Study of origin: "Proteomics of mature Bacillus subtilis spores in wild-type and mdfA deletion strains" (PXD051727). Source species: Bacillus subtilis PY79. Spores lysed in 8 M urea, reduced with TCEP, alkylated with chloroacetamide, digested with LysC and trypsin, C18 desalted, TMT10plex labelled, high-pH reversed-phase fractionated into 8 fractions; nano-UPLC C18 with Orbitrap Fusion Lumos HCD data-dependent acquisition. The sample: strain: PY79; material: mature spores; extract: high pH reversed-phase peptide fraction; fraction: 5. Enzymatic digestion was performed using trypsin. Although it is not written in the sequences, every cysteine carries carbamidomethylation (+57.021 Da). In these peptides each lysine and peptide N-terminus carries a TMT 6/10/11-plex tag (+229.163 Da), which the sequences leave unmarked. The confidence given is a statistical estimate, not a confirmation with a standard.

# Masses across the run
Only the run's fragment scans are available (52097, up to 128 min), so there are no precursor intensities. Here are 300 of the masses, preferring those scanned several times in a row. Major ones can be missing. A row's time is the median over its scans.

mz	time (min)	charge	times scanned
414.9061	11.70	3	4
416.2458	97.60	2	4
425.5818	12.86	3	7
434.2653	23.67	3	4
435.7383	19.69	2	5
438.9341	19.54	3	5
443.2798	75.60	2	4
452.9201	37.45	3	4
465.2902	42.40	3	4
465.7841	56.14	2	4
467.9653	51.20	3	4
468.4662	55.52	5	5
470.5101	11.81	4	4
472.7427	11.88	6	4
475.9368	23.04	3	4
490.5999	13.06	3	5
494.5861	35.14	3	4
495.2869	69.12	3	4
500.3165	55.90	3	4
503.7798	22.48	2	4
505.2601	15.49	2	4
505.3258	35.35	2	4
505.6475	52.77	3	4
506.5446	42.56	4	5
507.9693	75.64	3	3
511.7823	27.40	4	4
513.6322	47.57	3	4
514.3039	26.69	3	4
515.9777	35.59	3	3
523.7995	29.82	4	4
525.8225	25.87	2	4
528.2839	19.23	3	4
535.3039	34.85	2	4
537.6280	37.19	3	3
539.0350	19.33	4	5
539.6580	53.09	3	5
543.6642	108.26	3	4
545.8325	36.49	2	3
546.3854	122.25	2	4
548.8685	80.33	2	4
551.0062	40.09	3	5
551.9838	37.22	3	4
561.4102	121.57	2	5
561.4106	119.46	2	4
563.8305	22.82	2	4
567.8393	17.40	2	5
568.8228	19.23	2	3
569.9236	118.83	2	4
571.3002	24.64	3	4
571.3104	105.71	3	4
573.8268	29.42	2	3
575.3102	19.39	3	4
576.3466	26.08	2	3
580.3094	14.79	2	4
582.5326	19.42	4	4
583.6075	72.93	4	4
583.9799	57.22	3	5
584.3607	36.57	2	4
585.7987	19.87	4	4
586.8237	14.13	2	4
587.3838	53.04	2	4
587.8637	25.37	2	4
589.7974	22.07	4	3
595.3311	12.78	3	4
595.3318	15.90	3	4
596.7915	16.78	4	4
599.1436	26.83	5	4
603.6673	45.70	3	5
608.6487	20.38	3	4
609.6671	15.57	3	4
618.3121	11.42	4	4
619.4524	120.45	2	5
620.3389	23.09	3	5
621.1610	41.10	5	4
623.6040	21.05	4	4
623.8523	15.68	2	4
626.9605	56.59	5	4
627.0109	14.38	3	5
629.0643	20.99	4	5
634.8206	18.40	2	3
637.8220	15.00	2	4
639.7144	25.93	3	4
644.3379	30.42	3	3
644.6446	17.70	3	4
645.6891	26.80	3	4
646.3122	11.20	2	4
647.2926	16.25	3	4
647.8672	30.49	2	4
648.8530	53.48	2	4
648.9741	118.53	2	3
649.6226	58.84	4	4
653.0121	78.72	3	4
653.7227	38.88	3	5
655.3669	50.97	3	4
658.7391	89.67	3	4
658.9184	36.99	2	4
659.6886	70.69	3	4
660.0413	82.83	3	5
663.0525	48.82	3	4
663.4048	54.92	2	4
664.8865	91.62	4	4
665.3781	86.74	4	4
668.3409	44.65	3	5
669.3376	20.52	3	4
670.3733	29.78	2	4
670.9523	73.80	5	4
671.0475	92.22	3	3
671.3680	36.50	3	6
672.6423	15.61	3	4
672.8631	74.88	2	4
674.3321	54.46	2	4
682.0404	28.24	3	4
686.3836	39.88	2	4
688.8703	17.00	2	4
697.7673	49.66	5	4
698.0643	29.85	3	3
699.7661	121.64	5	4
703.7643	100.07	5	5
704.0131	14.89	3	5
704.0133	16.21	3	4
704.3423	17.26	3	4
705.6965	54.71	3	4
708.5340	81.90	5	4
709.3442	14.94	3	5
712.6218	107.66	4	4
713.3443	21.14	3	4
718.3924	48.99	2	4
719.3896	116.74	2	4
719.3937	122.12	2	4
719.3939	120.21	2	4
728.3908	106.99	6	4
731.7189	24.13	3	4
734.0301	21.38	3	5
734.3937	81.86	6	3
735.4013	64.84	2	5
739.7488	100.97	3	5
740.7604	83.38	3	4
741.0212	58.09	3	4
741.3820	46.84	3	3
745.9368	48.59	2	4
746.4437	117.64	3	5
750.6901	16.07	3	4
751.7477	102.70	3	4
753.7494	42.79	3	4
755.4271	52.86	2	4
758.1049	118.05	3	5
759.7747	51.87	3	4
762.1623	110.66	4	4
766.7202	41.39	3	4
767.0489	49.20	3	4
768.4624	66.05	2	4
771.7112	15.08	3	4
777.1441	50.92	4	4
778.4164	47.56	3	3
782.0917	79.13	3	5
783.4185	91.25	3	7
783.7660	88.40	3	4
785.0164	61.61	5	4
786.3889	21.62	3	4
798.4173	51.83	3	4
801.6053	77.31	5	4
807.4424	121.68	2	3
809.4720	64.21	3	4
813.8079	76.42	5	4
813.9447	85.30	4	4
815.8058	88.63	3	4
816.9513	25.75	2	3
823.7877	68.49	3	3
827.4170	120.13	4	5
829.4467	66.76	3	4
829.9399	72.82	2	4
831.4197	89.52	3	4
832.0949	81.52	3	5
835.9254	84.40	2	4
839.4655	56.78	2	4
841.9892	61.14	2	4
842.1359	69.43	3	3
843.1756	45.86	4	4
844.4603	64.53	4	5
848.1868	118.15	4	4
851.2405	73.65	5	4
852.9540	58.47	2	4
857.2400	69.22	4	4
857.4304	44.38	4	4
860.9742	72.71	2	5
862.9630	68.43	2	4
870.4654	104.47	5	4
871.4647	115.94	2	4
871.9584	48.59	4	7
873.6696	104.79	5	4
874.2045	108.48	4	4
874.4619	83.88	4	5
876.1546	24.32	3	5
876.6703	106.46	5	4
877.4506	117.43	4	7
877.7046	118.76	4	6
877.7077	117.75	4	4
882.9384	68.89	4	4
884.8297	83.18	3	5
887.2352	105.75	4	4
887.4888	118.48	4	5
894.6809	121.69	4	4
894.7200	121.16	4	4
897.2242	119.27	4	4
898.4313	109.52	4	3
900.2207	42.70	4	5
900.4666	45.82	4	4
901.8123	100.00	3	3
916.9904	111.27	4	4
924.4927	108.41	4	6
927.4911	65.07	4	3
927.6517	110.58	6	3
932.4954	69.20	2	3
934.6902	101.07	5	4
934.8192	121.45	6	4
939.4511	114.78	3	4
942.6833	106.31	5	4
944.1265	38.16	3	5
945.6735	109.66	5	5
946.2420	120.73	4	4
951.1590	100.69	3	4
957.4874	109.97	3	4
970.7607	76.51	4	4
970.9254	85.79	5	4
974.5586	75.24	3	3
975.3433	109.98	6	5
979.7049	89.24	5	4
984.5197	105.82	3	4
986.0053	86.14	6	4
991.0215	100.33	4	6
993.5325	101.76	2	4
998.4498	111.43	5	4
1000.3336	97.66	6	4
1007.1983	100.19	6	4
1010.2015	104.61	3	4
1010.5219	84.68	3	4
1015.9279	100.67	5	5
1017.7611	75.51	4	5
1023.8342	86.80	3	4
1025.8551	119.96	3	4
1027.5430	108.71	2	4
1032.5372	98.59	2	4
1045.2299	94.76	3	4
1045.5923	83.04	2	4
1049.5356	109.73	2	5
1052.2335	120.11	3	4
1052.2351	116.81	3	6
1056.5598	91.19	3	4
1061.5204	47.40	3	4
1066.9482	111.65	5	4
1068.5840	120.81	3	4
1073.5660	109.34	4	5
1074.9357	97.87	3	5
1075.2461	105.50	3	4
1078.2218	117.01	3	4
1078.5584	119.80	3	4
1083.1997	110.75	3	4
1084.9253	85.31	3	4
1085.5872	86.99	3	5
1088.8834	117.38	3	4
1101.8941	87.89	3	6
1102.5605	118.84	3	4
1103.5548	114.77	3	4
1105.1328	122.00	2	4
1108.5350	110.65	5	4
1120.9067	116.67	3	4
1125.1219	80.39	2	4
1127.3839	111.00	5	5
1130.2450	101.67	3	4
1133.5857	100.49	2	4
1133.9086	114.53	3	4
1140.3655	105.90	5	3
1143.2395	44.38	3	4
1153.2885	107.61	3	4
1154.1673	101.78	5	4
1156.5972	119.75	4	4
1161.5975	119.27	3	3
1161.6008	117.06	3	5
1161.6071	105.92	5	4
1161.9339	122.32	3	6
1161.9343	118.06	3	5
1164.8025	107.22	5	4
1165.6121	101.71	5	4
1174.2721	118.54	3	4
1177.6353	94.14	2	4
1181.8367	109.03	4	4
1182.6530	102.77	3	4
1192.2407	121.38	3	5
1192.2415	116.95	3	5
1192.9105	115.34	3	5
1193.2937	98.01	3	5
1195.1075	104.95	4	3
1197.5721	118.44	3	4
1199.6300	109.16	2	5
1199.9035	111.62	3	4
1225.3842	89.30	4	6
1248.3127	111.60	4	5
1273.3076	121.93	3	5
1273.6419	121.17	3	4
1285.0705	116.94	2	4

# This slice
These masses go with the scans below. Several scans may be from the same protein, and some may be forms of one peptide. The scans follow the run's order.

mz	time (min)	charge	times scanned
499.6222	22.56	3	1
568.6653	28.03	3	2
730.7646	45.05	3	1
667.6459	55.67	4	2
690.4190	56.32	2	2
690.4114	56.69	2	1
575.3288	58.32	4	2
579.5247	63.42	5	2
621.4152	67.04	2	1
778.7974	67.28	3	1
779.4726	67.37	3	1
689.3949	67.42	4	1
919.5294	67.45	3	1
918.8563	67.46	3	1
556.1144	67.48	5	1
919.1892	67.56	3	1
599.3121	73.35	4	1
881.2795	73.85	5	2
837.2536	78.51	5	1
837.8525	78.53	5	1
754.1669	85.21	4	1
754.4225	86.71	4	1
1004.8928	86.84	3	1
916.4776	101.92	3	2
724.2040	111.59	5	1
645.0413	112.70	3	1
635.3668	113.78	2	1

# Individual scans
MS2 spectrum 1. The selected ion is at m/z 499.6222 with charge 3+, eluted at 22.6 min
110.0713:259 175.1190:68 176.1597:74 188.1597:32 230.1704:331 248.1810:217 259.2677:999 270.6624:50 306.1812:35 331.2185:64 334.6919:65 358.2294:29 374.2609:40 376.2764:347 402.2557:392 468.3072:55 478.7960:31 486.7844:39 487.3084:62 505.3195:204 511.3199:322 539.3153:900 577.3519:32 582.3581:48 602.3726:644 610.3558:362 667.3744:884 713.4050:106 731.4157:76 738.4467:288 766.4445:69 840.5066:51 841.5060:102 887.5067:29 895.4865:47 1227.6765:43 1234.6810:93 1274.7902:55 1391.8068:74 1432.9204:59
Top candidate: TAHAGVEPEK
How sure: near certain
Explained peaks: 110.07 is immonium H | 230.17 is intact tag | 331.22 is b1 | 374.26 is a2 | 376.28 is y1 | 402.26 is b2 | 487.31 is y2-H2O | 505.32 is y2 | 511.32 is a3 | 539.32 is b3 | 582.36 is a4 | 602.37 is y3 | 610.36 is b4 | 667.37 is b5 | 713.41 is y4-H2O | 731.42 is y4 | 738.45 is a6 | 766.44 is b6 | 887.51 is y6 | 895.49 is b7

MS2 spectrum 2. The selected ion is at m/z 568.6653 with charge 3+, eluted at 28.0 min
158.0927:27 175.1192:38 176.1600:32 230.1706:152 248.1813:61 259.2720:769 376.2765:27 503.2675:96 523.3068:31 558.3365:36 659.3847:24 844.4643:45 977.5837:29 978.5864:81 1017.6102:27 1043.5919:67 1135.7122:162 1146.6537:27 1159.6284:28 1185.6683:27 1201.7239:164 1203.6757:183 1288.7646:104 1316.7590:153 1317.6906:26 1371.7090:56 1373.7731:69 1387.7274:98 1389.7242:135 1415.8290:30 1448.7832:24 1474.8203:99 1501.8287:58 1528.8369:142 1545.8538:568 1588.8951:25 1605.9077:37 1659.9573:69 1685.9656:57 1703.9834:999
Top candidate: TGDKGQTGLVGGR
How sure: near certain
Explained peaks: 158.09 is y1-NH3 | 175.12 is y1 | 230.17 is intact tag | 503.27 is b3 | 523.31 is b6++ | 558.34 is y6 | 659.38 is y7 | 844.46 is y9 | 1146.65 is b7 | 1185.67 is b8-H2O | 1201.72 is y10 | 1203.68 is b8 | 1288.76 is a9 | 1316.76 is b9 | 1373.77 is y12 | 1415.83 is b10 | 1703.98 is prec

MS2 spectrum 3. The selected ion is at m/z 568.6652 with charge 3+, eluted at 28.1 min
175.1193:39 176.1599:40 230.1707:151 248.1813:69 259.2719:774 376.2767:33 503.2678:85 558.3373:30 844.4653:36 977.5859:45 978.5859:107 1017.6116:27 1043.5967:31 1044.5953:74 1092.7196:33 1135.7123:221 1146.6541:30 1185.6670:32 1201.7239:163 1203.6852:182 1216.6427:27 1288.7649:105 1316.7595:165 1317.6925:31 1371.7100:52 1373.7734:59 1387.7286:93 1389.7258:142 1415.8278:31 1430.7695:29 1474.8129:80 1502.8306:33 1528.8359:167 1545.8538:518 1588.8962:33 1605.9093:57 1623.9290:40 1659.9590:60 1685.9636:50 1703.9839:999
Same precursor as scan 2 and at about the same time. The peaks in common include that scan's b8, b9, b10, y1, y6, y9, y10 and y12.
Top candidate: TGDKGQTGLVGGR
How sure: near certain
Explained peaks: 175.12 is y1 | 230.17 is intact tag | 503.27 is b3 | 558.34 is y6 | 844.47 is y9 | 1146.65 is b7 | 1185.67 is b8-H2O | 1201.72 is y10 | 1203.69 is b8 | 1288.76 is a9 | 1316.76 is b9 | 1373.77 is y12 | 1415.83 is b10 | 1703.98 is prec

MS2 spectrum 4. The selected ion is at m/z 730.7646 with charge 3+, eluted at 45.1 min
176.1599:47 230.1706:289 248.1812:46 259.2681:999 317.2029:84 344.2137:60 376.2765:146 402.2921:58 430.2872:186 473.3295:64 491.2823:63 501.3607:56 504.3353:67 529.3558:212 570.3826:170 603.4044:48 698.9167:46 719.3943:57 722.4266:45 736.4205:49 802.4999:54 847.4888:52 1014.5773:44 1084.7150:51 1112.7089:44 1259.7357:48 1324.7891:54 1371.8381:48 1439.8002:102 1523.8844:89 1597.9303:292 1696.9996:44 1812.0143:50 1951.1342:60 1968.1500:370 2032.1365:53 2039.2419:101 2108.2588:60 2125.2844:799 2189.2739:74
Top candidate: SLVPEKM[+15.9949]EAQVQK
How sure: near certain
Explained peaks: 230.17 is intact tag | 317.20 is b1 | 376.28 is y1 | 402.29 is a2 | 430.29 is b2 | 501.36 is a3 | 504.34 is y2 | 529.36 is b3 | 603.40 is y3 | 802.50 is y5 | 1014.58 is y7-CH4SO | 1084.72 is a6 | 1112.71 is b6 | 1259.74 is b7 | 1324.79 is b8-CH4SO | 1371.84 is y8-CH4SO | 1523.88 is b10-CH4SO | 1597.93 is y10-CH4SO | 1697.00 is y11-CH4SO

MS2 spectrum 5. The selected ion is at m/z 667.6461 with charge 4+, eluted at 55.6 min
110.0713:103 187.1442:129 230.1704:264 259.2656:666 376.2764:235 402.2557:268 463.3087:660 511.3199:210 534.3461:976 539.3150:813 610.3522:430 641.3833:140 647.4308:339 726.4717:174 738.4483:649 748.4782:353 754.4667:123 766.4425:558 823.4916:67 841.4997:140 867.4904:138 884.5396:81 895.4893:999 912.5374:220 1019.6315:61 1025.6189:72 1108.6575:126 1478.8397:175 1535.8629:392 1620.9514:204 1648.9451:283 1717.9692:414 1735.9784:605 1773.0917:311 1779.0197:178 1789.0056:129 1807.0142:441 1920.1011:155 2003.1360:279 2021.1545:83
Compared with scan 1, this peptide measures about 1170.71 Da heavier. Recurring here: scan 1's b2, b3, b4, b6, b7 and y1. Shifted by that mass: that scan's y3 to 1773.09 (y13 here).
Top candidate: TAHAGVEPEKGISAITIASK
How sure: near certain
Explained peaks: 110.07 is immonium H | 230.17 is intact tag | 376.28 is y1 | 402.26 is b2 | 463.31 is y2 | 511.32 is a3 | 534.35 is y3 | 539.32 is b3 | 610.35 is b4 | 641.38 is int. PEKG | 647.43 is y4 | 738.45 is a6 | 748.48 is y5 | 754.47 is int. PEKGI | 766.44 is b6 | 841.50 is int. PEKGIS | 867.49 is a7 | 895.49 is b7 | 1019.63 is y8 | 1478.84 is b10 | 1535.86 is b11 | 1620.95 is a12 | 1648.95 is b12 | 1717.97 is b13-H2O | 1735.98 is b13 | 1773.09 is y13 | 1779.02 is a14 | 1789.01 is b14-H2O | 1807.01 is b14 | 1920.10 is b15 | 2003.14 is b16-H2O | 2021.15 is b16

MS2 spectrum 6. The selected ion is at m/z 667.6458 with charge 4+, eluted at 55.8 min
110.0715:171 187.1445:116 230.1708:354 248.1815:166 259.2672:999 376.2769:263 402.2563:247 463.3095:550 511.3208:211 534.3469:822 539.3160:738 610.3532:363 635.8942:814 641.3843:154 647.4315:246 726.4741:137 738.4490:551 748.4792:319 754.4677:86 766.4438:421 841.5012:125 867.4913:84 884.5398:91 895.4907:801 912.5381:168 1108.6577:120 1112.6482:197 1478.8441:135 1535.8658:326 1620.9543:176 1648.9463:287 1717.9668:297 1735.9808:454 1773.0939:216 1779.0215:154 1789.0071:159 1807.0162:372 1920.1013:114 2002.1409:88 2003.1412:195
The same precursor as scan 5 and at about the same time. Recurring here: that scan's b14, b15, y1, y2, y3, y4, y5 and y13.
Top candidate: TAHAGVEPEKGISAITIASK
How sure: near certain
Explained peaks: 110.07 is immonium H | 230.17 is intact tag | 376.28 is y1 | 402.26 is b2 | 463.31 is y2 | 511.32 is a3 | 534.35 is y3 | 539.32 is b3 | 610.35 is b4 | 641.38 is int. PEKG | 647.43 is y4 | 738.45 is a6 | 748.48 is y5 | 754.47 is int. PEKGI | 766.44 is b6 | 841.50 is int. PEKGIS | 867.49 is a7 | 895.49 is b7 | 1478.84 is b10 | 1535.87 is b11 | 1620.95 is a12 | 1648.95 is b12 | 1717.97 is b13-H2O | 1735.98 is b13 | 1773.09 is y13 | 1779.02 is a14 | 1789.01 is b14-H2O | 1807.02 is b14 | 1920.10 is b15 | 2003.14 is b16-H2O

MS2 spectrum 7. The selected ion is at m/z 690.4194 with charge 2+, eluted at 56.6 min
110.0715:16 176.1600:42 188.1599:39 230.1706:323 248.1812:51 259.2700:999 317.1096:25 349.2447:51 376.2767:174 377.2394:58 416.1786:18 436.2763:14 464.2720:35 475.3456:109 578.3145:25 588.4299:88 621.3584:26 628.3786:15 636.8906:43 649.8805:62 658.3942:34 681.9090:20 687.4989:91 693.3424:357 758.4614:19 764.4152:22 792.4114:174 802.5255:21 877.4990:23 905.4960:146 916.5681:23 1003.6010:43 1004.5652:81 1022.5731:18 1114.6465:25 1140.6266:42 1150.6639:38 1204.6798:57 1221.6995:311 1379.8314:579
Top candidate: FSNDVIVK
How sure: near certain
Explained peaks: 230.17 is intact tag | 317.11 is int. SND | 349.24 is a1 | 376.28 is y1 | 377.24 is b1 | 416.18 is int. SNDV | 436.28 is a2 | 464.27 is b2 | 475.35 is y2 | 578.31 is b3 | 588.43 is y3 | 681.91 is prec-NH3++ | 687.50 is y4 | 693.34 is b4 | 764.42 is a5 | 792.41 is b5 | 802.53 is y5 | 877.50 is a6 | 905.50 is b6 | 916.57 is y6 | 1003.60 is y7 | 1004.57 is b7 | 1379.83 is prec

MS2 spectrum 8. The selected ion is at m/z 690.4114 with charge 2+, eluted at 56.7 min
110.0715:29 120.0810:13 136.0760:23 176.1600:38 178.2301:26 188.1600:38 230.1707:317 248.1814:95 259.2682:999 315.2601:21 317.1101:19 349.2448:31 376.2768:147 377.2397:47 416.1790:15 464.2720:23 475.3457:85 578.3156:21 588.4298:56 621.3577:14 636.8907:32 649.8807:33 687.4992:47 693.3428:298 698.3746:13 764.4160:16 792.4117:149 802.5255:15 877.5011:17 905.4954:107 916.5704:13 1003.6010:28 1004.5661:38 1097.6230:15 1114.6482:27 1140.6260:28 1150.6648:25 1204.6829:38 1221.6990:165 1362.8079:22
Same precursor as scan 7 and at about the same time. Shared peaks include that scan's b7, y1, y2, y3, y4, y5, y6 and y7.
Top candidate: FSNDVIVK
How sure: very likely
Explained peaks: 120.08 is immonium F | 230.17 is intact tag | 317.11 is int. SND | 349.24 is a1 | 376.28 is y1 | 377.24 is b1 | 416.18 is int. SNDV | 464.27 is b2 | 475.35 is y2 | 578.32 is b3 | 588.43 is y3 | 687.50 is y4 | 693.34 is b4 | 764.42 is a5 | 792.41 is b5 | 802.53 is y5 | 877.50 is a6 | 905.50 is b6 | 916.57 is y6 | 1003.60 is y7 | 1004.57 is b7

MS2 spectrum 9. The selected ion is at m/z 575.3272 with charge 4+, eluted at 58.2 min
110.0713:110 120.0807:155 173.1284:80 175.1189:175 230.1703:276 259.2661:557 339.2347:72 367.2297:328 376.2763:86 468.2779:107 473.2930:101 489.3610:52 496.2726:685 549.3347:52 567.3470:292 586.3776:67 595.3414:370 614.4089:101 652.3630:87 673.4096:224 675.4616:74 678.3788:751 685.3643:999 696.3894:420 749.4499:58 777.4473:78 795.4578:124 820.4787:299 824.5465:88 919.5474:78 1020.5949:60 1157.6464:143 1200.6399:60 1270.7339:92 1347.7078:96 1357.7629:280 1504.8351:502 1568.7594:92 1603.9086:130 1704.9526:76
Top candidate: no confident match

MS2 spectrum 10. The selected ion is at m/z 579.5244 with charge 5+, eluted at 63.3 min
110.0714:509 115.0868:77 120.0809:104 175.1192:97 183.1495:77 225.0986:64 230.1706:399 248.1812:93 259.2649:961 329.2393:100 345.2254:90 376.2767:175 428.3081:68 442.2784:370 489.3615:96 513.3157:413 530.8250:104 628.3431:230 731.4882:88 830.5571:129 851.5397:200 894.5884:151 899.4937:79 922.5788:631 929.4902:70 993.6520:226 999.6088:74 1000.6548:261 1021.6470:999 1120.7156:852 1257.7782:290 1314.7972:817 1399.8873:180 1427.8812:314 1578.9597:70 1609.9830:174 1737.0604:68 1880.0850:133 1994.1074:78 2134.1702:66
Top candidate: KYTAVVHGLISHDDGTIDAPIGR
How sure: near certain
Explained peaks: 110.07 is immonium H | 175.12 is y1 | 225.10 is int. SH | 230.17 is intact tag | 345.23 is y3 | 442.28 is y4 | 513.32 is y5 | 628.34 is y6 | 851.54 is b3 | 894.59 is a4 | 899.49 is y9 | 922.58 is b4 | 993.65 is a5 | 1021.65 is b5 | 1120.72 is b6 | 1257.78 is b7 | 1314.80 is b8 | 1399.89 is a9 | 1427.88 is b9 | 1609.98 is b11-H2O | 1880.09 is b13

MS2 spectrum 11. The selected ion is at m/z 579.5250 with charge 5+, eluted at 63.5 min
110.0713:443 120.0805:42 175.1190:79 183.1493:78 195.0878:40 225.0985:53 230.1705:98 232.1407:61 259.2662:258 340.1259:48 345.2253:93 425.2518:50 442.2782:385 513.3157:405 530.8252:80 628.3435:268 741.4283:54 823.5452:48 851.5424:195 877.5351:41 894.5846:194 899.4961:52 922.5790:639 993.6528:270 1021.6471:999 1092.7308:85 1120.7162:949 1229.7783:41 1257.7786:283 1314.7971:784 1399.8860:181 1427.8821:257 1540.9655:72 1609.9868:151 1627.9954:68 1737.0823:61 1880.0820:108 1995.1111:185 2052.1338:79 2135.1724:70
The same precursor as scan 10 and at about the same time. The peaks in common include that scan's b9, b13, y1, y3, y4, y5, y6 and y9.
Top candidate: KYTAVVHGLISHDDGTIDAPIGR
How sure: near certain
Explained peaks: 110.07 is immonium H | 175.12 is y1 | 195.09 is int. HG | 225.10 is int. SH | 230.17 is intact tag | 232.14 is y2 | 340.13 is int. SHD | 345.23 is y3 | 425.25 is y4-NH3 | 442.28 is y4 | 513.32 is y5 | 628.34 is y6 | 741.43 is y7 | 823.55 is a3 | 851.54 is b3 | 894.58 is a4 | 899.50 is y9 | 922.58 is b4 | 993.65 is a5 | 1021.65 is b5 | 1120.72 is b6 | 1229.78 is a7 | 1257.78 is b7 | 1314.80 is b8 | 1399.89 is a9 | 1427.88 is b9 | 1540.97 is b10 | 1609.99 is b11-H2O | 1628.00 is b11 | 1880.08 is b13 | 1995.11 is b14 | 2052.13 is b15 | 2135.17 is b16-H2O

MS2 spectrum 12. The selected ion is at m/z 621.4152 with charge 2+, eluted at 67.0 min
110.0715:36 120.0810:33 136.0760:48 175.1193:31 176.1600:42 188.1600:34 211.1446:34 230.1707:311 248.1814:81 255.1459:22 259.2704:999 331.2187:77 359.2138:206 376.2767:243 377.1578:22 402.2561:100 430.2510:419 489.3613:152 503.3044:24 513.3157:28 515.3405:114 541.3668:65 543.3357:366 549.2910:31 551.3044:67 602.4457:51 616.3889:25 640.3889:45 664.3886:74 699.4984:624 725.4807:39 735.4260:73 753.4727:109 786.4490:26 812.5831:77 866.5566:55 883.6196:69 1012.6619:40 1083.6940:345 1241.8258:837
Top candidate: EALPLLK
How sure: near certain
Explained peaks: 211.14 is int. LP | 230.17 is intact tag | 331.22 is a1 | 359.21 is b1 | 376.28 is y1 | 402.26 is a2 | 430.25 is b2 | 489.36 is y2 | 515.34 is a3 | 543.34 is b3 | 602.45 is y3 | 640.39 is b4 | 699.50 is y4 | 725.48 is a5 | 753.47 is b5 | 812.58 is y5 | 866.56 is b6 | 883.62 is y6 | 1241.83 is prec
Probable second peptide in the scan: SYAIAITETATPQLR (3+, m/z 622.02): 175.12 is y1 | 513.32 is y4 | 551.30 is b3 | 664.39 is b4 | 735.43 is b5 | 786.45 is y7

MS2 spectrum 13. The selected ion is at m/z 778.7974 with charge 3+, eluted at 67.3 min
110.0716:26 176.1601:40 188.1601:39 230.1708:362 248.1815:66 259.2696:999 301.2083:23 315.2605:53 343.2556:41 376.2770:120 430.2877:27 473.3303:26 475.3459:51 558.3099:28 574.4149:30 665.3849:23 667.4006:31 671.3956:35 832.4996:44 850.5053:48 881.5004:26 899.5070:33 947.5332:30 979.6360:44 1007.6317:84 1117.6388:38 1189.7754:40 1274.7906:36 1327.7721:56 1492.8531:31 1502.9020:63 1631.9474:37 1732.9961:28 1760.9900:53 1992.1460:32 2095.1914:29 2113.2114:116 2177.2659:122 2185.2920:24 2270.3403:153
Top candidate: ISYGKPIGIDEEVVK
How sure: very likely
Explained peaks: 230.17 is intact tag | 315.26 is a1 | 343.26 is b1 | 376.28 is y1 | 430.29 is b2 | 475.35 is y2 | 574.41 is y3 | 665.38 is int. SYGK | 832.50 is y5 | 947.53 is y6 | 979.64 is a5 | 1007.63 is b5 | 1117.64 is y8 | 1274.79 is b8 | 1327.77 is y10 | 1502.90 is b10 | 1631.95 is b11 | 1733.00 is a12 | 1760.99 is b12 | 1992.15 is y14

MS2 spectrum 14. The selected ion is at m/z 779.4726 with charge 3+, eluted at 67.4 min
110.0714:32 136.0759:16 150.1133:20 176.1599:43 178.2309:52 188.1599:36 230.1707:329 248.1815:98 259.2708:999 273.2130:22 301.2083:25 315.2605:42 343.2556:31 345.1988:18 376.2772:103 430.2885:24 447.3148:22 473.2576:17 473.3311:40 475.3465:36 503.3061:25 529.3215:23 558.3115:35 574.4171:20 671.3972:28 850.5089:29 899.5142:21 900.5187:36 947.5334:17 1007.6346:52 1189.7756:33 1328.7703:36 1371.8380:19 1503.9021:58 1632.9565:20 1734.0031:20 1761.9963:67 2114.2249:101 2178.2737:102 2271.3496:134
Top candidate: ISYGKPIGIDEEVVK with an M+2 precursor
How sure: very likely
Explained peaks: 136.08 is immonium Y | 230.17 is intact tag | 315.26 is a1 | 343.26 is b1 | 376.28 is y1 | 430.29 is b2 | 475.35 is y2 | 574.42 is y3 | 947.53 is y6 | 1007.63 is b5

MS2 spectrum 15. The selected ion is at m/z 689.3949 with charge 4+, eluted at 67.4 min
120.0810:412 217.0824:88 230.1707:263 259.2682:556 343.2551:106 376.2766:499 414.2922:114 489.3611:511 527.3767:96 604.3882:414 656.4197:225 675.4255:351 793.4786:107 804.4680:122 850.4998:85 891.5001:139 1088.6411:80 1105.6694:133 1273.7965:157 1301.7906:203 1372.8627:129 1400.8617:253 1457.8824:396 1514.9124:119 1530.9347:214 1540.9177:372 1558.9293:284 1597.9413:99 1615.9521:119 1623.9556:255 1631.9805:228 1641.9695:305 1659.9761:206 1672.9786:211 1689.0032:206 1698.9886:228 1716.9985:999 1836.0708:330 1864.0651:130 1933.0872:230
Top candidate: IALEHGVRPVVGTTGFSEADLK
How sure: near certain
Explained peaks: 120.08 is immonium F | 217.08 is int. SE | 230.17 is intact tag | 343.26 is b1 | 376.28 is y1 | 414.29 is b2 | 489.36 is y2 | 527.38 is b3 | 604.39 is y3 | 656.42 is b4 | 675.43 is y4 | 793.48 is b5 | 804.47 is y5 | 850.50 is b6 | 891.50 is y6 | 1088.64 is b8-NH3 | 1105.67 is b8 | 1273.80 is a10 | 1301.79 is b10 | 1372.86 is a11 | 1400.86 is b11 | 1457.88 is b12 | 1530.93 is a13 | 1540.92 is b13-H2O | 1558.93 is b13 | 1631.98 is a14 | 1641.97 is b14-H2O | 1659.98 is b14 | 1689.00 is a15 | 1698.99 is b15-H2O | 1717.00 is b15 | 1836.07 is a16 | 1864.07 is b16 | 1933.09 is b17-H2O

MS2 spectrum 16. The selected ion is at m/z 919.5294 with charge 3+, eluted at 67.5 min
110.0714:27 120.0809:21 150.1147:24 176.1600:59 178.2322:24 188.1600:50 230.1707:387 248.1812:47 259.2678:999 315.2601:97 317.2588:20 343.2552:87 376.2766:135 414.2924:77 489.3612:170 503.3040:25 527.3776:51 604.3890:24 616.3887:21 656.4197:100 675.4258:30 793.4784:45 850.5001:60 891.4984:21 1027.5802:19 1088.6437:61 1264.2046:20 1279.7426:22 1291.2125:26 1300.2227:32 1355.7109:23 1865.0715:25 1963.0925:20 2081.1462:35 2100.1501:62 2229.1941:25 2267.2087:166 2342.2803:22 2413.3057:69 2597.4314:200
Top candidate: IALEHGVRPVVGTTGFSEADLK with an M+2 precursor
How sure: near certain
Explained peaks: 110.07 is immonium H | 120.08 is immonium F | 230.17 is intact tag | 315.26 is a1 | 343.26 is b1 | 376.28 is y1 | 414.29 is b2 | 489.36 is y2 | 527.38 is b3 | 604.39 is y3 | 656.42 is b4 | 675.43 is y4 | 793.48 is b5 | 850.50 is b6 | 891.50 is y6 | 1088.64 is b8-NH3 | 2081.15 is y18-H2O

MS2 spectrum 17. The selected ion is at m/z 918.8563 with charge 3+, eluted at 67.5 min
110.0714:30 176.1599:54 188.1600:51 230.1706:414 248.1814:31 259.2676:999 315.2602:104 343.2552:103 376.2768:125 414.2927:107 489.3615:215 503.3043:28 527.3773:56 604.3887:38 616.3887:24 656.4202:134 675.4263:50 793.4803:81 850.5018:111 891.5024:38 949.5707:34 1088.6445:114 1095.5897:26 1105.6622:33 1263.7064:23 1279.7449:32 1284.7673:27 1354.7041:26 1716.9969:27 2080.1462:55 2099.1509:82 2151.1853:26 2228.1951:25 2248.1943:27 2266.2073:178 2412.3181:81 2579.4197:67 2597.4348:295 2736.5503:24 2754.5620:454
Same neutral mass as scan 15, at another charge and at about the same time. The peaks in common include scan 15's b6, b8, b15, y1, y2, y3, y4 and y6.
Top candidate: IALEHGVRPVVGTTGFSEADLK
How sure: near certain
Explained peaks: 110.07 is immonium H | 230.17 is intact tag | 315.26 is a1 | 343.26 is b1 | 376.28 is y1 | 414.29 is b2 | 489.36 is y2 | 527.38 is b3 | 604.39 is y3 | 656.42 is b4 | 675.43 is y4 | 793.48 is b5 | 850.50 is b6 | 891.50 is y6 | 949.57 is b7 | 1088.64 is b8-NH3 | 1095.59 is y8 | 1105.66 is b8 | 1284.77 is b10-NH3 | 1354.70 is y11 | 1717.00 is b15 | 2080.15 is b18 | 2099.15 is y18 | 2151.19 is b19 | 2228.20 is y19 | 2248.19 is b20-H2O | 2266.21 is b20 | 2412.32 is y21 | 2754.56 is prec

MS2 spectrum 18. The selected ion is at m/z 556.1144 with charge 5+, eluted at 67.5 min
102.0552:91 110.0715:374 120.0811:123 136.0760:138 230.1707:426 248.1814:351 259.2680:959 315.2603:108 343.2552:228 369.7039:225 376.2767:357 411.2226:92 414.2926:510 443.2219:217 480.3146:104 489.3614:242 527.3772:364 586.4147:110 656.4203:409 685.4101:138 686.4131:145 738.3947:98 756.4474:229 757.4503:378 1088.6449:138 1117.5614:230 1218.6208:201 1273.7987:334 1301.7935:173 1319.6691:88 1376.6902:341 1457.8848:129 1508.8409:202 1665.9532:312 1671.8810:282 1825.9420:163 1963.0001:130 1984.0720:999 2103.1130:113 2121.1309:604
Compared with scan 15, this peptide measures about 21.99 Da heavier. The peaks in common include that scan's b1, b2, b3, b4, b10, b12, y1 and y2.
Top candidate: IALEHGVRPVVGTTGFSEADLK with a sodium ion in place of a proton (+21.982 Da); the site is not settled
How sure: very likely
Explained peaks: 102.06 is immonium E | 110.07 is immonium H | 120.08 is immonium F | 230.17 is intact tag | 315.26 is a1 | 343.26 is b1 | 376.28 is y1 | 414.29 is b2 | 489.36 is y2 | 527.38 is b3 | 656.42 is b4 | 1088.64 is b8-NH3 | 1218.62 is y9 | 1273.80 is a10 | 1301.79 is b10 | 1319.67 is y10 | 1376.69 is y11 | 1457.88 is b12 | 1671.88 is y14 | 1984.07 is y17 | 2103.11 is y18-H2O | 2121.13 is y18

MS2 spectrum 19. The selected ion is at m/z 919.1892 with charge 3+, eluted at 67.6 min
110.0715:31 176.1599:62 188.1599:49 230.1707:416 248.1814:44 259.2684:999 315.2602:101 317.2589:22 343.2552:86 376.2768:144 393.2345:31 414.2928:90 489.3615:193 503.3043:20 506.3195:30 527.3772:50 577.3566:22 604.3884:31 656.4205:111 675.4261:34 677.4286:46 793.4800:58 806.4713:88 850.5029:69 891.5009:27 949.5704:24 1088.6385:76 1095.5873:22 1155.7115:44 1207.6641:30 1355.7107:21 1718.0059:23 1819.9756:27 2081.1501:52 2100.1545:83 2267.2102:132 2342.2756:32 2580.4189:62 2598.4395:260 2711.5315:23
Top candidate: IALEHGVRPVVGTTGFSEADLK with an M+1 precursor
How sure: likely
Other candidates: IALEHGVR[+0.9840]PVVGTTGFSEADLK (long shot)
The 1 Da shift has two readings: isotope or deamidation.
Explained peaks for the first candidate: 110.07 is immonium H | 230.17 is intact tag | 315.26 is a1 | 343.26 is b1 | 376.28 is y1 | 414.29 is b2 | 489.36 is y2 | 527.38 is b3 | 604.39 is y3 | 656.42 is b4 | 675.43 is y4 | 793.48 is b5 | 850.50 is b6 | 891.50 is y6 | 949.57 is b7 | 1088.64 is b8-NH3 | 1095.59 is y8 | 2081.15 is y18-H2O

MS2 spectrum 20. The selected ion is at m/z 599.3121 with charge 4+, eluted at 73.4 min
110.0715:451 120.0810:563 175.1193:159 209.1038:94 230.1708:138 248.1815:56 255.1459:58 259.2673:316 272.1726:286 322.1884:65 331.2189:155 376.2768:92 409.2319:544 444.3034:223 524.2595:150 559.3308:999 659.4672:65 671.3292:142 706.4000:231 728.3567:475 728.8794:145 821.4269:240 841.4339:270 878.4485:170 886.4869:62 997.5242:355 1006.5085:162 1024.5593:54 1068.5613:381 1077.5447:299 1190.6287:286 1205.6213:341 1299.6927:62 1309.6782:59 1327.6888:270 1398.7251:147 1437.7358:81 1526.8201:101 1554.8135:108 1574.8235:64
Top candidate: TIDFNGQALHAGVLGFDHPR
How sure: very likely
Explained peaks: 110.07 is immonium H | 120.08 is immonium F | 175.12 is y1 | 209.10 is int. HA | 230.17 is intact tag | 255.15 is y2-NH3 | 272.17 is y2 | 322.19 is int. ALH | 331.22 is b1 | 409.23 is y3 | 444.30 is b2 | 524.26 is y4 | 559.33 is b3 | 671.33 is y5 | 706.40 is b4 | 728.36 is y6 | 841.43 is y7 | 997.52 is y9 | 1068.56 is y10 | 1205.62 is y11 | 1309.68 is b10-NH3 | 1437.74 is b12-NH3 | 1574.82 is y15

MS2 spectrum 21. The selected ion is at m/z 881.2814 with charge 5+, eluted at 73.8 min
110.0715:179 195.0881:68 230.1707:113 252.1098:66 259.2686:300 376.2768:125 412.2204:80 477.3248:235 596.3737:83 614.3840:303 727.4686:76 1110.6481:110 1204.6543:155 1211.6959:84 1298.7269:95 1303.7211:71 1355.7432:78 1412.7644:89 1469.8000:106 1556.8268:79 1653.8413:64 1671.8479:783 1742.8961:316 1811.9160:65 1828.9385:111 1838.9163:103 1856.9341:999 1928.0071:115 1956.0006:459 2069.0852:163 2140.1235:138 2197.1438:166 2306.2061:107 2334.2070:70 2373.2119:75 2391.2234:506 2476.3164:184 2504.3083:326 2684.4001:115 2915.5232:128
Top candidate: IGRPSELQTSGGGSDANVIAGHGIPTVNLAVGYEQIHTK
How sure: very likely
Explained peaks: 110.07 is immonium H | 195.09 is int. GH | 230.17 is intact tag | 252.11 is int. GHG | 376.28 is y1 | 412.22 is int. PTVN | 477.32 is y2 | 596.37 is y3-H2O | 614.38 is y3 | 727.47 is y4 | 1110.65 is b8 | 1204.65 is y8 | 1211.70 is b9 | 1298.73 is b10 | 1303.72 is y9 | 1355.74 is b11 | 1412.76 is b12 | 1469.80 is b13 | 1556.83 is b14 | 1653.84 is b15-H2O | 1671.85 is b15 | 1742.90 is b16 | 1828.94 is a17 | 1838.92 is b17-H2O | 1856.93 is b17 | 1928.01 is a18 | 1956.00 is b18 | 2069.09 is b19 | 2140.12 is b20 | 2197.14 is b21 | 2306.21 is a22 | 2334.21 is b22 | 2373.21 is b23-H2O | 2391.22 is b23 | 2476.32 is a24 | 2504.31 is b24 | 2684.40 is b26-H2O | 2915.52 is b28

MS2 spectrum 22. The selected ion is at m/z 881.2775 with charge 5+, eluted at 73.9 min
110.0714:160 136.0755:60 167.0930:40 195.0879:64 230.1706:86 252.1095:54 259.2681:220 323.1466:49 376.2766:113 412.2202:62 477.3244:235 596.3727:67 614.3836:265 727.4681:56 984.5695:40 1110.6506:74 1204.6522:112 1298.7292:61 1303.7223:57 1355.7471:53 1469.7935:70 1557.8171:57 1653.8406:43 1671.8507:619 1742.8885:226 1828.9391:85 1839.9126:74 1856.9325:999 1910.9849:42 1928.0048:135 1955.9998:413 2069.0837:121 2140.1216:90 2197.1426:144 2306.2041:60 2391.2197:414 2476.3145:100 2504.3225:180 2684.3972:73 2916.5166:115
Same precursor as scan 21 and at about the same time. The peaks in common include that scan's b23, b24, y1, y2, y3, y4, y8 and y9.
Top candidate: IGRPSELQTSGGGSDANVIAGHGIPTVNLAVGYEQIHTK
How sure: near certain
Explained peaks: 110.07 is immonium H | 136.08 is immonium Y | 167.09 is int. GH-CO | 195.09 is int. GH | 230.17 is intact tag | 252.11 is int. GHG | 323.15 is int. AGHG | 376.28 is y1 | 412.22 is int. PTVN | 477.32 is y2 | 596.37 is y3-H2O | 614.38 is y3 | 727.47 is y4 | 984.57 is y6 | 1110.65 is b8 | 1204.65 is y8 | 1298.73 is b10 | 1303.72 is y9 | 1355.75 is b11 | 1469.79 is b13 | 1653.84 is b15-H2O | 1671.85 is b15 | 1742.89 is b16 | 1828.94 is a17 | 1839.91 is b17-NH3 | 1856.93 is b17 | 1928.00 is a18 | 1956.00 is b18 | 2069.08 is b19 | 2140.12 is b20 | 2197.14 is b21 | 2391.22 is b23 | 2476.31 is a24 | 2504.32 is b24 | 2684.40 is b26-H2O

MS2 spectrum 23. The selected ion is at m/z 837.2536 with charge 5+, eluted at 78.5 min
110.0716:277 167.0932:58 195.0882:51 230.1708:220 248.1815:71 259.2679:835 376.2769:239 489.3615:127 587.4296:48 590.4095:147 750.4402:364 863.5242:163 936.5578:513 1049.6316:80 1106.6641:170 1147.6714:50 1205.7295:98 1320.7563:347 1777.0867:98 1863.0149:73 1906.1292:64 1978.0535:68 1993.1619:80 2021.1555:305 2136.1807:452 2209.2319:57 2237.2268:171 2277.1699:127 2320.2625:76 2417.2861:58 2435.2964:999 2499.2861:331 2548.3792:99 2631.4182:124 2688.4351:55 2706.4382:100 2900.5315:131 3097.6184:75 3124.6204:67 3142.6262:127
Top candidate: KFSDLGVDVKEDDTM[+15.9949]DITGHGAGNLICTLK
How sure: near certain
Explained peaks: 110.07 is immonium H | 167.09 is int. GH-CO | 195.09 is int. GH | 230.17 is intact tag | 376.28 is y1 | 489.36 is y2 | 587.43 is b1 | 590.41 is y3 | 750.44 is y4 | 863.52 is y5 | 936.56 is b4 | 1106.66 is b6 | 1147.67 is y8 | 1205.73 is b7 | 1320.76 is b8 | 1777.09 is b10 | 1906.13 is b11 | 1993.16 is a12 | 2021.16 is b12 | 2136.18 is b13 | 2209.23 is a14 | 2237.23 is b14 | 2320.26 is b15-CH4SO | 2435.30 is b16-CH4SO | 2499.29 is b16 | 2548.38 is b17-CH4SO | 2706.44 is b19-CH4SO | 2900.53 is b21-CH4SO | 3142.63 is b24-CH4SO

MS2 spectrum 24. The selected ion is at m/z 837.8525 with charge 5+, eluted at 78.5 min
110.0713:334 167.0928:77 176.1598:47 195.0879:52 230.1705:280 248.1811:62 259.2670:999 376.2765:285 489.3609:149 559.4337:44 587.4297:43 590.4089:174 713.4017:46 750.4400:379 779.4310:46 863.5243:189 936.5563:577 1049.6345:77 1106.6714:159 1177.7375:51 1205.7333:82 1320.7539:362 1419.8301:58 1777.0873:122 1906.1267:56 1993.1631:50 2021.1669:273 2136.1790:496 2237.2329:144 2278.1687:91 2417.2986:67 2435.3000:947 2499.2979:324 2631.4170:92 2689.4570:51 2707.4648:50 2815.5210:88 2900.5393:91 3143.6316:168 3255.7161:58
Top candidate: KFSDLGVDVKEDDTM[+15.9949]DITGHGAGNLICTLK with an M+3 precursor
How sure: very likely
Explained peaks: 110.07 is immonium H | 167.09 is int. GH-CO | 195.09 is int. GH | 230.17 is intact tag | 376.28 is y1 | 489.36 is y2 | 559.43 is a1 | 587.43 is b1 | 590.41 is y3 | 750.44 is y4 | 863.52 is y5 | 936.56 is b4 | 1049.63 is b5 | 1106.67 is b6 | 1177.74 is a7 | 1205.73 is b7 | 1320.75 is b8 | 1419.83 is b9 | 1777.09 is b10 | 1906.13 is b11 | 1993.16 is a12 | 2021.17 is b12 | 2136.18 is b13 | 2237.23 is b14 | 2435.30 is b16-CH4SO | 2499.30 is b16 | 2900.54 is b21-CH4SO | 3255.72 is b25-CH4SO

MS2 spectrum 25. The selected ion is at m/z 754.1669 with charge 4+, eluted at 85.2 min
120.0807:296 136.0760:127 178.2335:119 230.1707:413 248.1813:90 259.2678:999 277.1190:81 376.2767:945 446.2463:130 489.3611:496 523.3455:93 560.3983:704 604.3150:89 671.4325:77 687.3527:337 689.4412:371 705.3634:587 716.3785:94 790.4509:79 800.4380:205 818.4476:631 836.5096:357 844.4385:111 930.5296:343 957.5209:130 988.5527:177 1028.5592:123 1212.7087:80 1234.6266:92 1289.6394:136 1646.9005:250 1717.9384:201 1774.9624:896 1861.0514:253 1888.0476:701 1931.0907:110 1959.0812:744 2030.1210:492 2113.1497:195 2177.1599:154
Top candidate: TDGTTILGADDKAGLAAM[+15.9949]FEAIK with an M+1 precursor
How sure: near certain
Explained peaks: 120.08 is immonium F | 230.17 is intact tag | 277.12 is int. FE | 376.28 is y1 | 446.25 is b2 | 489.36 is y2 | 560.40 is y3 | 604.32 is b4 | 671.43 is y4-H2O | 687.35 is b5-H2O | 689.44 is y4 | 705.36 is b5 | 790.45 is a6 | 800.44 is b6-H2O | 818.45 is b6 | 836.51 is y5 | 988.55 is b8 | 1289.64 is b11 | 1646.90 is b12 | 1717.94 is b13 | 1774.96 is b14 | 1888.05 is b15 | 1931.09 is a16 | 1959.08 is b16 | 2030.12 is b17 | 2113.15 is b18-CH4SO | 2177.16 is b18

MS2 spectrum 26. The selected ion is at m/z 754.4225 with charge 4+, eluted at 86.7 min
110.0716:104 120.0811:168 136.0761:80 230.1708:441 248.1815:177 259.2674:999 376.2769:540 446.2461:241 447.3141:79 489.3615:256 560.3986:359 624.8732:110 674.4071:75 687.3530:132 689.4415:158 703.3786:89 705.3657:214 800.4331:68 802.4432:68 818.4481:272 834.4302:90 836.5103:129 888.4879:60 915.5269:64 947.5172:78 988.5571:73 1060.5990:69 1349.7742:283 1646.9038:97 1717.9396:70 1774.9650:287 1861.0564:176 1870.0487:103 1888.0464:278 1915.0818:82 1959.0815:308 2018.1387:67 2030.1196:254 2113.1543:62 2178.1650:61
Top candidate: TDGTTILGADDKAGLAAM[+15.9949]FEAIK with an M+2 precursor
How sure: near certain
Explained peaks: 120.08 is immonium F | 230.17 is intact tag | 376.28 is y1 | 446.25 is b2 | 489.36 is y2 | 560.40 is y3 | 687.35 is b5-H2O | 689.44 is y4 | 705.37 is b5 | 800.43 is b6-H2O | 818.45 is b6 | 836.51 is y5 | 988.56 is b8 | 1646.90 is b12 | 1717.94 is b13 | 1774.97 is b14 | 1870.05 is b15-H2O | 1888.05 is b15 | 1959.08 is b16 | 2018.14 is y16-CH4SO | 2030.12 is b17 | 2113.15 is b18-CH4SO

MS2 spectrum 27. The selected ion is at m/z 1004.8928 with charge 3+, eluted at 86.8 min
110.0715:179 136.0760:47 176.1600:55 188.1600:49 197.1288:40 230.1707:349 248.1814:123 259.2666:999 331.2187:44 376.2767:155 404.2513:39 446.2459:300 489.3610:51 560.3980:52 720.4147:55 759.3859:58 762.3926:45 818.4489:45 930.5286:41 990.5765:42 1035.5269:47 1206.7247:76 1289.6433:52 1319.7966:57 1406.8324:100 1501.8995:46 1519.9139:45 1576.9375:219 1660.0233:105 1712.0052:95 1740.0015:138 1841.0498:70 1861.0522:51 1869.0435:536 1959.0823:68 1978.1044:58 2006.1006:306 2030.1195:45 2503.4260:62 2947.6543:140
Top candidate: TDGTTILGADDKAGLAAM[+15.9949]FEAIK
How sure: very likely
Explained peaks: 230.17 is intact tag | 331.22 is b1 | 376.28 is y1 | 446.25 is b2 | 489.36 is y2 | 560.40 is y3 | 818.45 is b6 | 1289.64 is b11 | 1660.02 is y12-CH4SO | 1959.08 is b16 | 2030.12 is b17 | 2503.43 is y21-CH4SO

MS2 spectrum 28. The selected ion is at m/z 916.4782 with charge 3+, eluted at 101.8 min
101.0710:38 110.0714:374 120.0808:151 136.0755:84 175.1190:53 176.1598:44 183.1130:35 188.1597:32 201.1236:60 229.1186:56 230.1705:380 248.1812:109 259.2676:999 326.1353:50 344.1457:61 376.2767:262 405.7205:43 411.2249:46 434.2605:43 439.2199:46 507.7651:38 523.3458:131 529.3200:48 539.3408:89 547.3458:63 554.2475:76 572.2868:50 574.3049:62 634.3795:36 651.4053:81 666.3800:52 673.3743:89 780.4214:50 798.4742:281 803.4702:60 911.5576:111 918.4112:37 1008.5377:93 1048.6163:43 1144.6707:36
Top candidate: unassigned

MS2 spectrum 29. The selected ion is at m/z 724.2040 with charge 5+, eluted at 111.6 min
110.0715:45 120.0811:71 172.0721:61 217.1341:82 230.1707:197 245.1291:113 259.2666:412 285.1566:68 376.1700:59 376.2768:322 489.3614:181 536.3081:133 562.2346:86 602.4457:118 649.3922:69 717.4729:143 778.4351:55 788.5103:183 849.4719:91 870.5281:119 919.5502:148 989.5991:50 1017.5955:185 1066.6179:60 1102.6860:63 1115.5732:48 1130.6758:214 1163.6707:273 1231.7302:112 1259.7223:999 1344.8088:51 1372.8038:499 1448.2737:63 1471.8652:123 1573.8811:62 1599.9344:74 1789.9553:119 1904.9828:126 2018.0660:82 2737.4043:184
Top candidate: RLLEEFLELVQIDSETKHEAEICK
How sure: near certain
Explained peaks: 110.07 is immonium H | 120.08 is immonium F | 230.17 is intact tag | 376.28 is y1 | 536.31 is y2 | 649.39 is y3 | 778.44 is y4 | 849.47 is y5 | 870.53 is b5 | 989.60 is a6 | 1017.60 is b6 | 1102.69 is a7 | 1115.57 is y7 | 1130.68 is b7 | 1231.73 is a8 | 1259.72 is b8 | 1344.81 is a9 | 1372.80 is b9 | 1471.87 is b10 | 1573.88 is y9 | 1599.93 is b11 | 1789.96 is y11 | 1904.98 is y12 | 2018.07 is y13

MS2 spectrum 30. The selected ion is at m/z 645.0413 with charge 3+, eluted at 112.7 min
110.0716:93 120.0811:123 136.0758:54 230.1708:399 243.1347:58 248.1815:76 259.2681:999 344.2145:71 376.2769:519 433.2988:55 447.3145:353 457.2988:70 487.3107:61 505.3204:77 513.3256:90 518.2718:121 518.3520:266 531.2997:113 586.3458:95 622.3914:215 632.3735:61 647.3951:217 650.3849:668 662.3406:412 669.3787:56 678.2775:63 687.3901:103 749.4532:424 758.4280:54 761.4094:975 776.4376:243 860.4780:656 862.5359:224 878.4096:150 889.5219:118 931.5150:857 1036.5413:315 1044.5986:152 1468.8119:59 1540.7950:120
Top candidate: TAEMVVAIIEEAAK
How sure: near certain
Explained peaks: 230.17 is intact tag | 243.13 is int. IE | 376.28 is y1 | 447.31 is y2 | 518.35 is y3 | 531.30 is b3 | 647.40 is y4 | 662.34 is b4 | 758.43 is y5-H2O | 761.41 is b5 | 776.44 is y5 | 860.48 is b6 | 889.52 is y6 | 931.52 is b7 | 1044.60 is b8

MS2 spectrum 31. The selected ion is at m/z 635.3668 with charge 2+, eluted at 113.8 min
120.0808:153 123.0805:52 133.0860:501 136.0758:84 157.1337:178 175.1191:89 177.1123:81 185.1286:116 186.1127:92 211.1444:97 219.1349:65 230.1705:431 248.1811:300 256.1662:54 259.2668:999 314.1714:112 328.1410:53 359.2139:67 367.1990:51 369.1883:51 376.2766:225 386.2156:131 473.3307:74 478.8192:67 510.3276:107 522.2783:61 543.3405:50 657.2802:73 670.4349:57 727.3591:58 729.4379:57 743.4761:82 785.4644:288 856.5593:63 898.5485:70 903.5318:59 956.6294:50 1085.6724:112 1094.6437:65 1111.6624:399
Top candidate: no confident match

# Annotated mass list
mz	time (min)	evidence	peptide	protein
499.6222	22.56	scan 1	TAHAGVEPEK	yqjE
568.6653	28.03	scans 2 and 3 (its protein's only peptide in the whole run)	TGDKGQTGLVGGR	yvqK (rests on one peptide)
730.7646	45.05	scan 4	SLVPEKM[+15.9949]EAQVQK	yqjE
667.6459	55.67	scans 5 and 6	TAHAGVEPEKGISAITIASK	yqjE
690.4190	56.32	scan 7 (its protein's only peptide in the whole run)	FSNDVIVK	yxkC (rests on one peptide)
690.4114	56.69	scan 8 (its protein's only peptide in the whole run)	FSNDVIVK	yxkC (rests on one peptide)
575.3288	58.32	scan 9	not assigned	-
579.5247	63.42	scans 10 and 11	KYTAVVHGLISHDDGTIDAPIGR	ylyB
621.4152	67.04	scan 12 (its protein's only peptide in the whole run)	EALPLLK	ypiA (rests on one peptide)
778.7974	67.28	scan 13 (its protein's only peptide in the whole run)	ISYGKPIGIDEEVVK	sirB (rests on one peptide)
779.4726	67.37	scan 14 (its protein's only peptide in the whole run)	ISYGKPIGIDEEVVK with an M+2 precursor	sirB (rests on one peptide)
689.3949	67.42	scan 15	IALEHGVRPVVGTTGFSEADLK	dapB
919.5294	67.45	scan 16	IALEHGVRPVVGTTGFSEADLK with an M+2 precursor	dapB
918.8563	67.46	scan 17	IALEHGVRPVVGTTGFSEADLK	dapB
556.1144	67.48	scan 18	IALEHGVRPVVGTTGFSEADLK with a sodium ion in place of a proton (+21.982 Da) (unlocalised)	dapB
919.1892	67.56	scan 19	IALEHGVRPVVGTTGFSEADLK with an M+1 precursor (uncertain)	dapB
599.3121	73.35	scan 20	TIDFNGQALHAGVLGFDHPR	ylyB
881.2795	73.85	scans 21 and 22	IGRPSELQTSGGGSDANVIAGHGIPTVNLAVGYEQIHTK	yqjE
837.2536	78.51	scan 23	KFSDLGVDVKEDDTM[+15.9949]DITGHGAGNLICTLK	yqjE
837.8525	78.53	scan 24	KFSDLGVDVKEDDTM[+15.9949]DITGHGAGNLICTLK with an M+3 precursor	yqjE
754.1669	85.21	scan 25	TDGTTILGADDKAGLAAM[+15.9949]FEAIK with an M+1 precursor	yqjE
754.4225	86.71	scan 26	TDGTTILGADDKAGLAAM[+15.9949]FEAIK with an M+2 precursor	yqjE
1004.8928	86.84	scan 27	TDGTTILGADDKAGLAAM[+15.9949]FEAIK	yqjE
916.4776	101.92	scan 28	not assigned	-
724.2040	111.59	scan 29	RLLEEFLELVQIDSETKHEAEICK	yqjE
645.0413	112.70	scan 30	TAEMVVAIIEEAAK	yqjE
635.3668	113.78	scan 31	not assigned	-

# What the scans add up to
- Scans 1, 4, 5, 6, 21, 22, 23, 24, 25, 26, 27, 29 and 30: 8 peptides of Uncharacterized protein YqjE (yqjE, P54542). These scans cover residues 6-29, 34-63, 97-119, 189-208, 250-262, 308-346 and 358-371 of its 371 residues.
- Scans 10, 11 and 20: 2 peptides of Uncharacterized RNA pseudouridine synthase YlyB (ylyB, Q45480). These scans cover residues 169-191 and 258-277 of its 303 residues.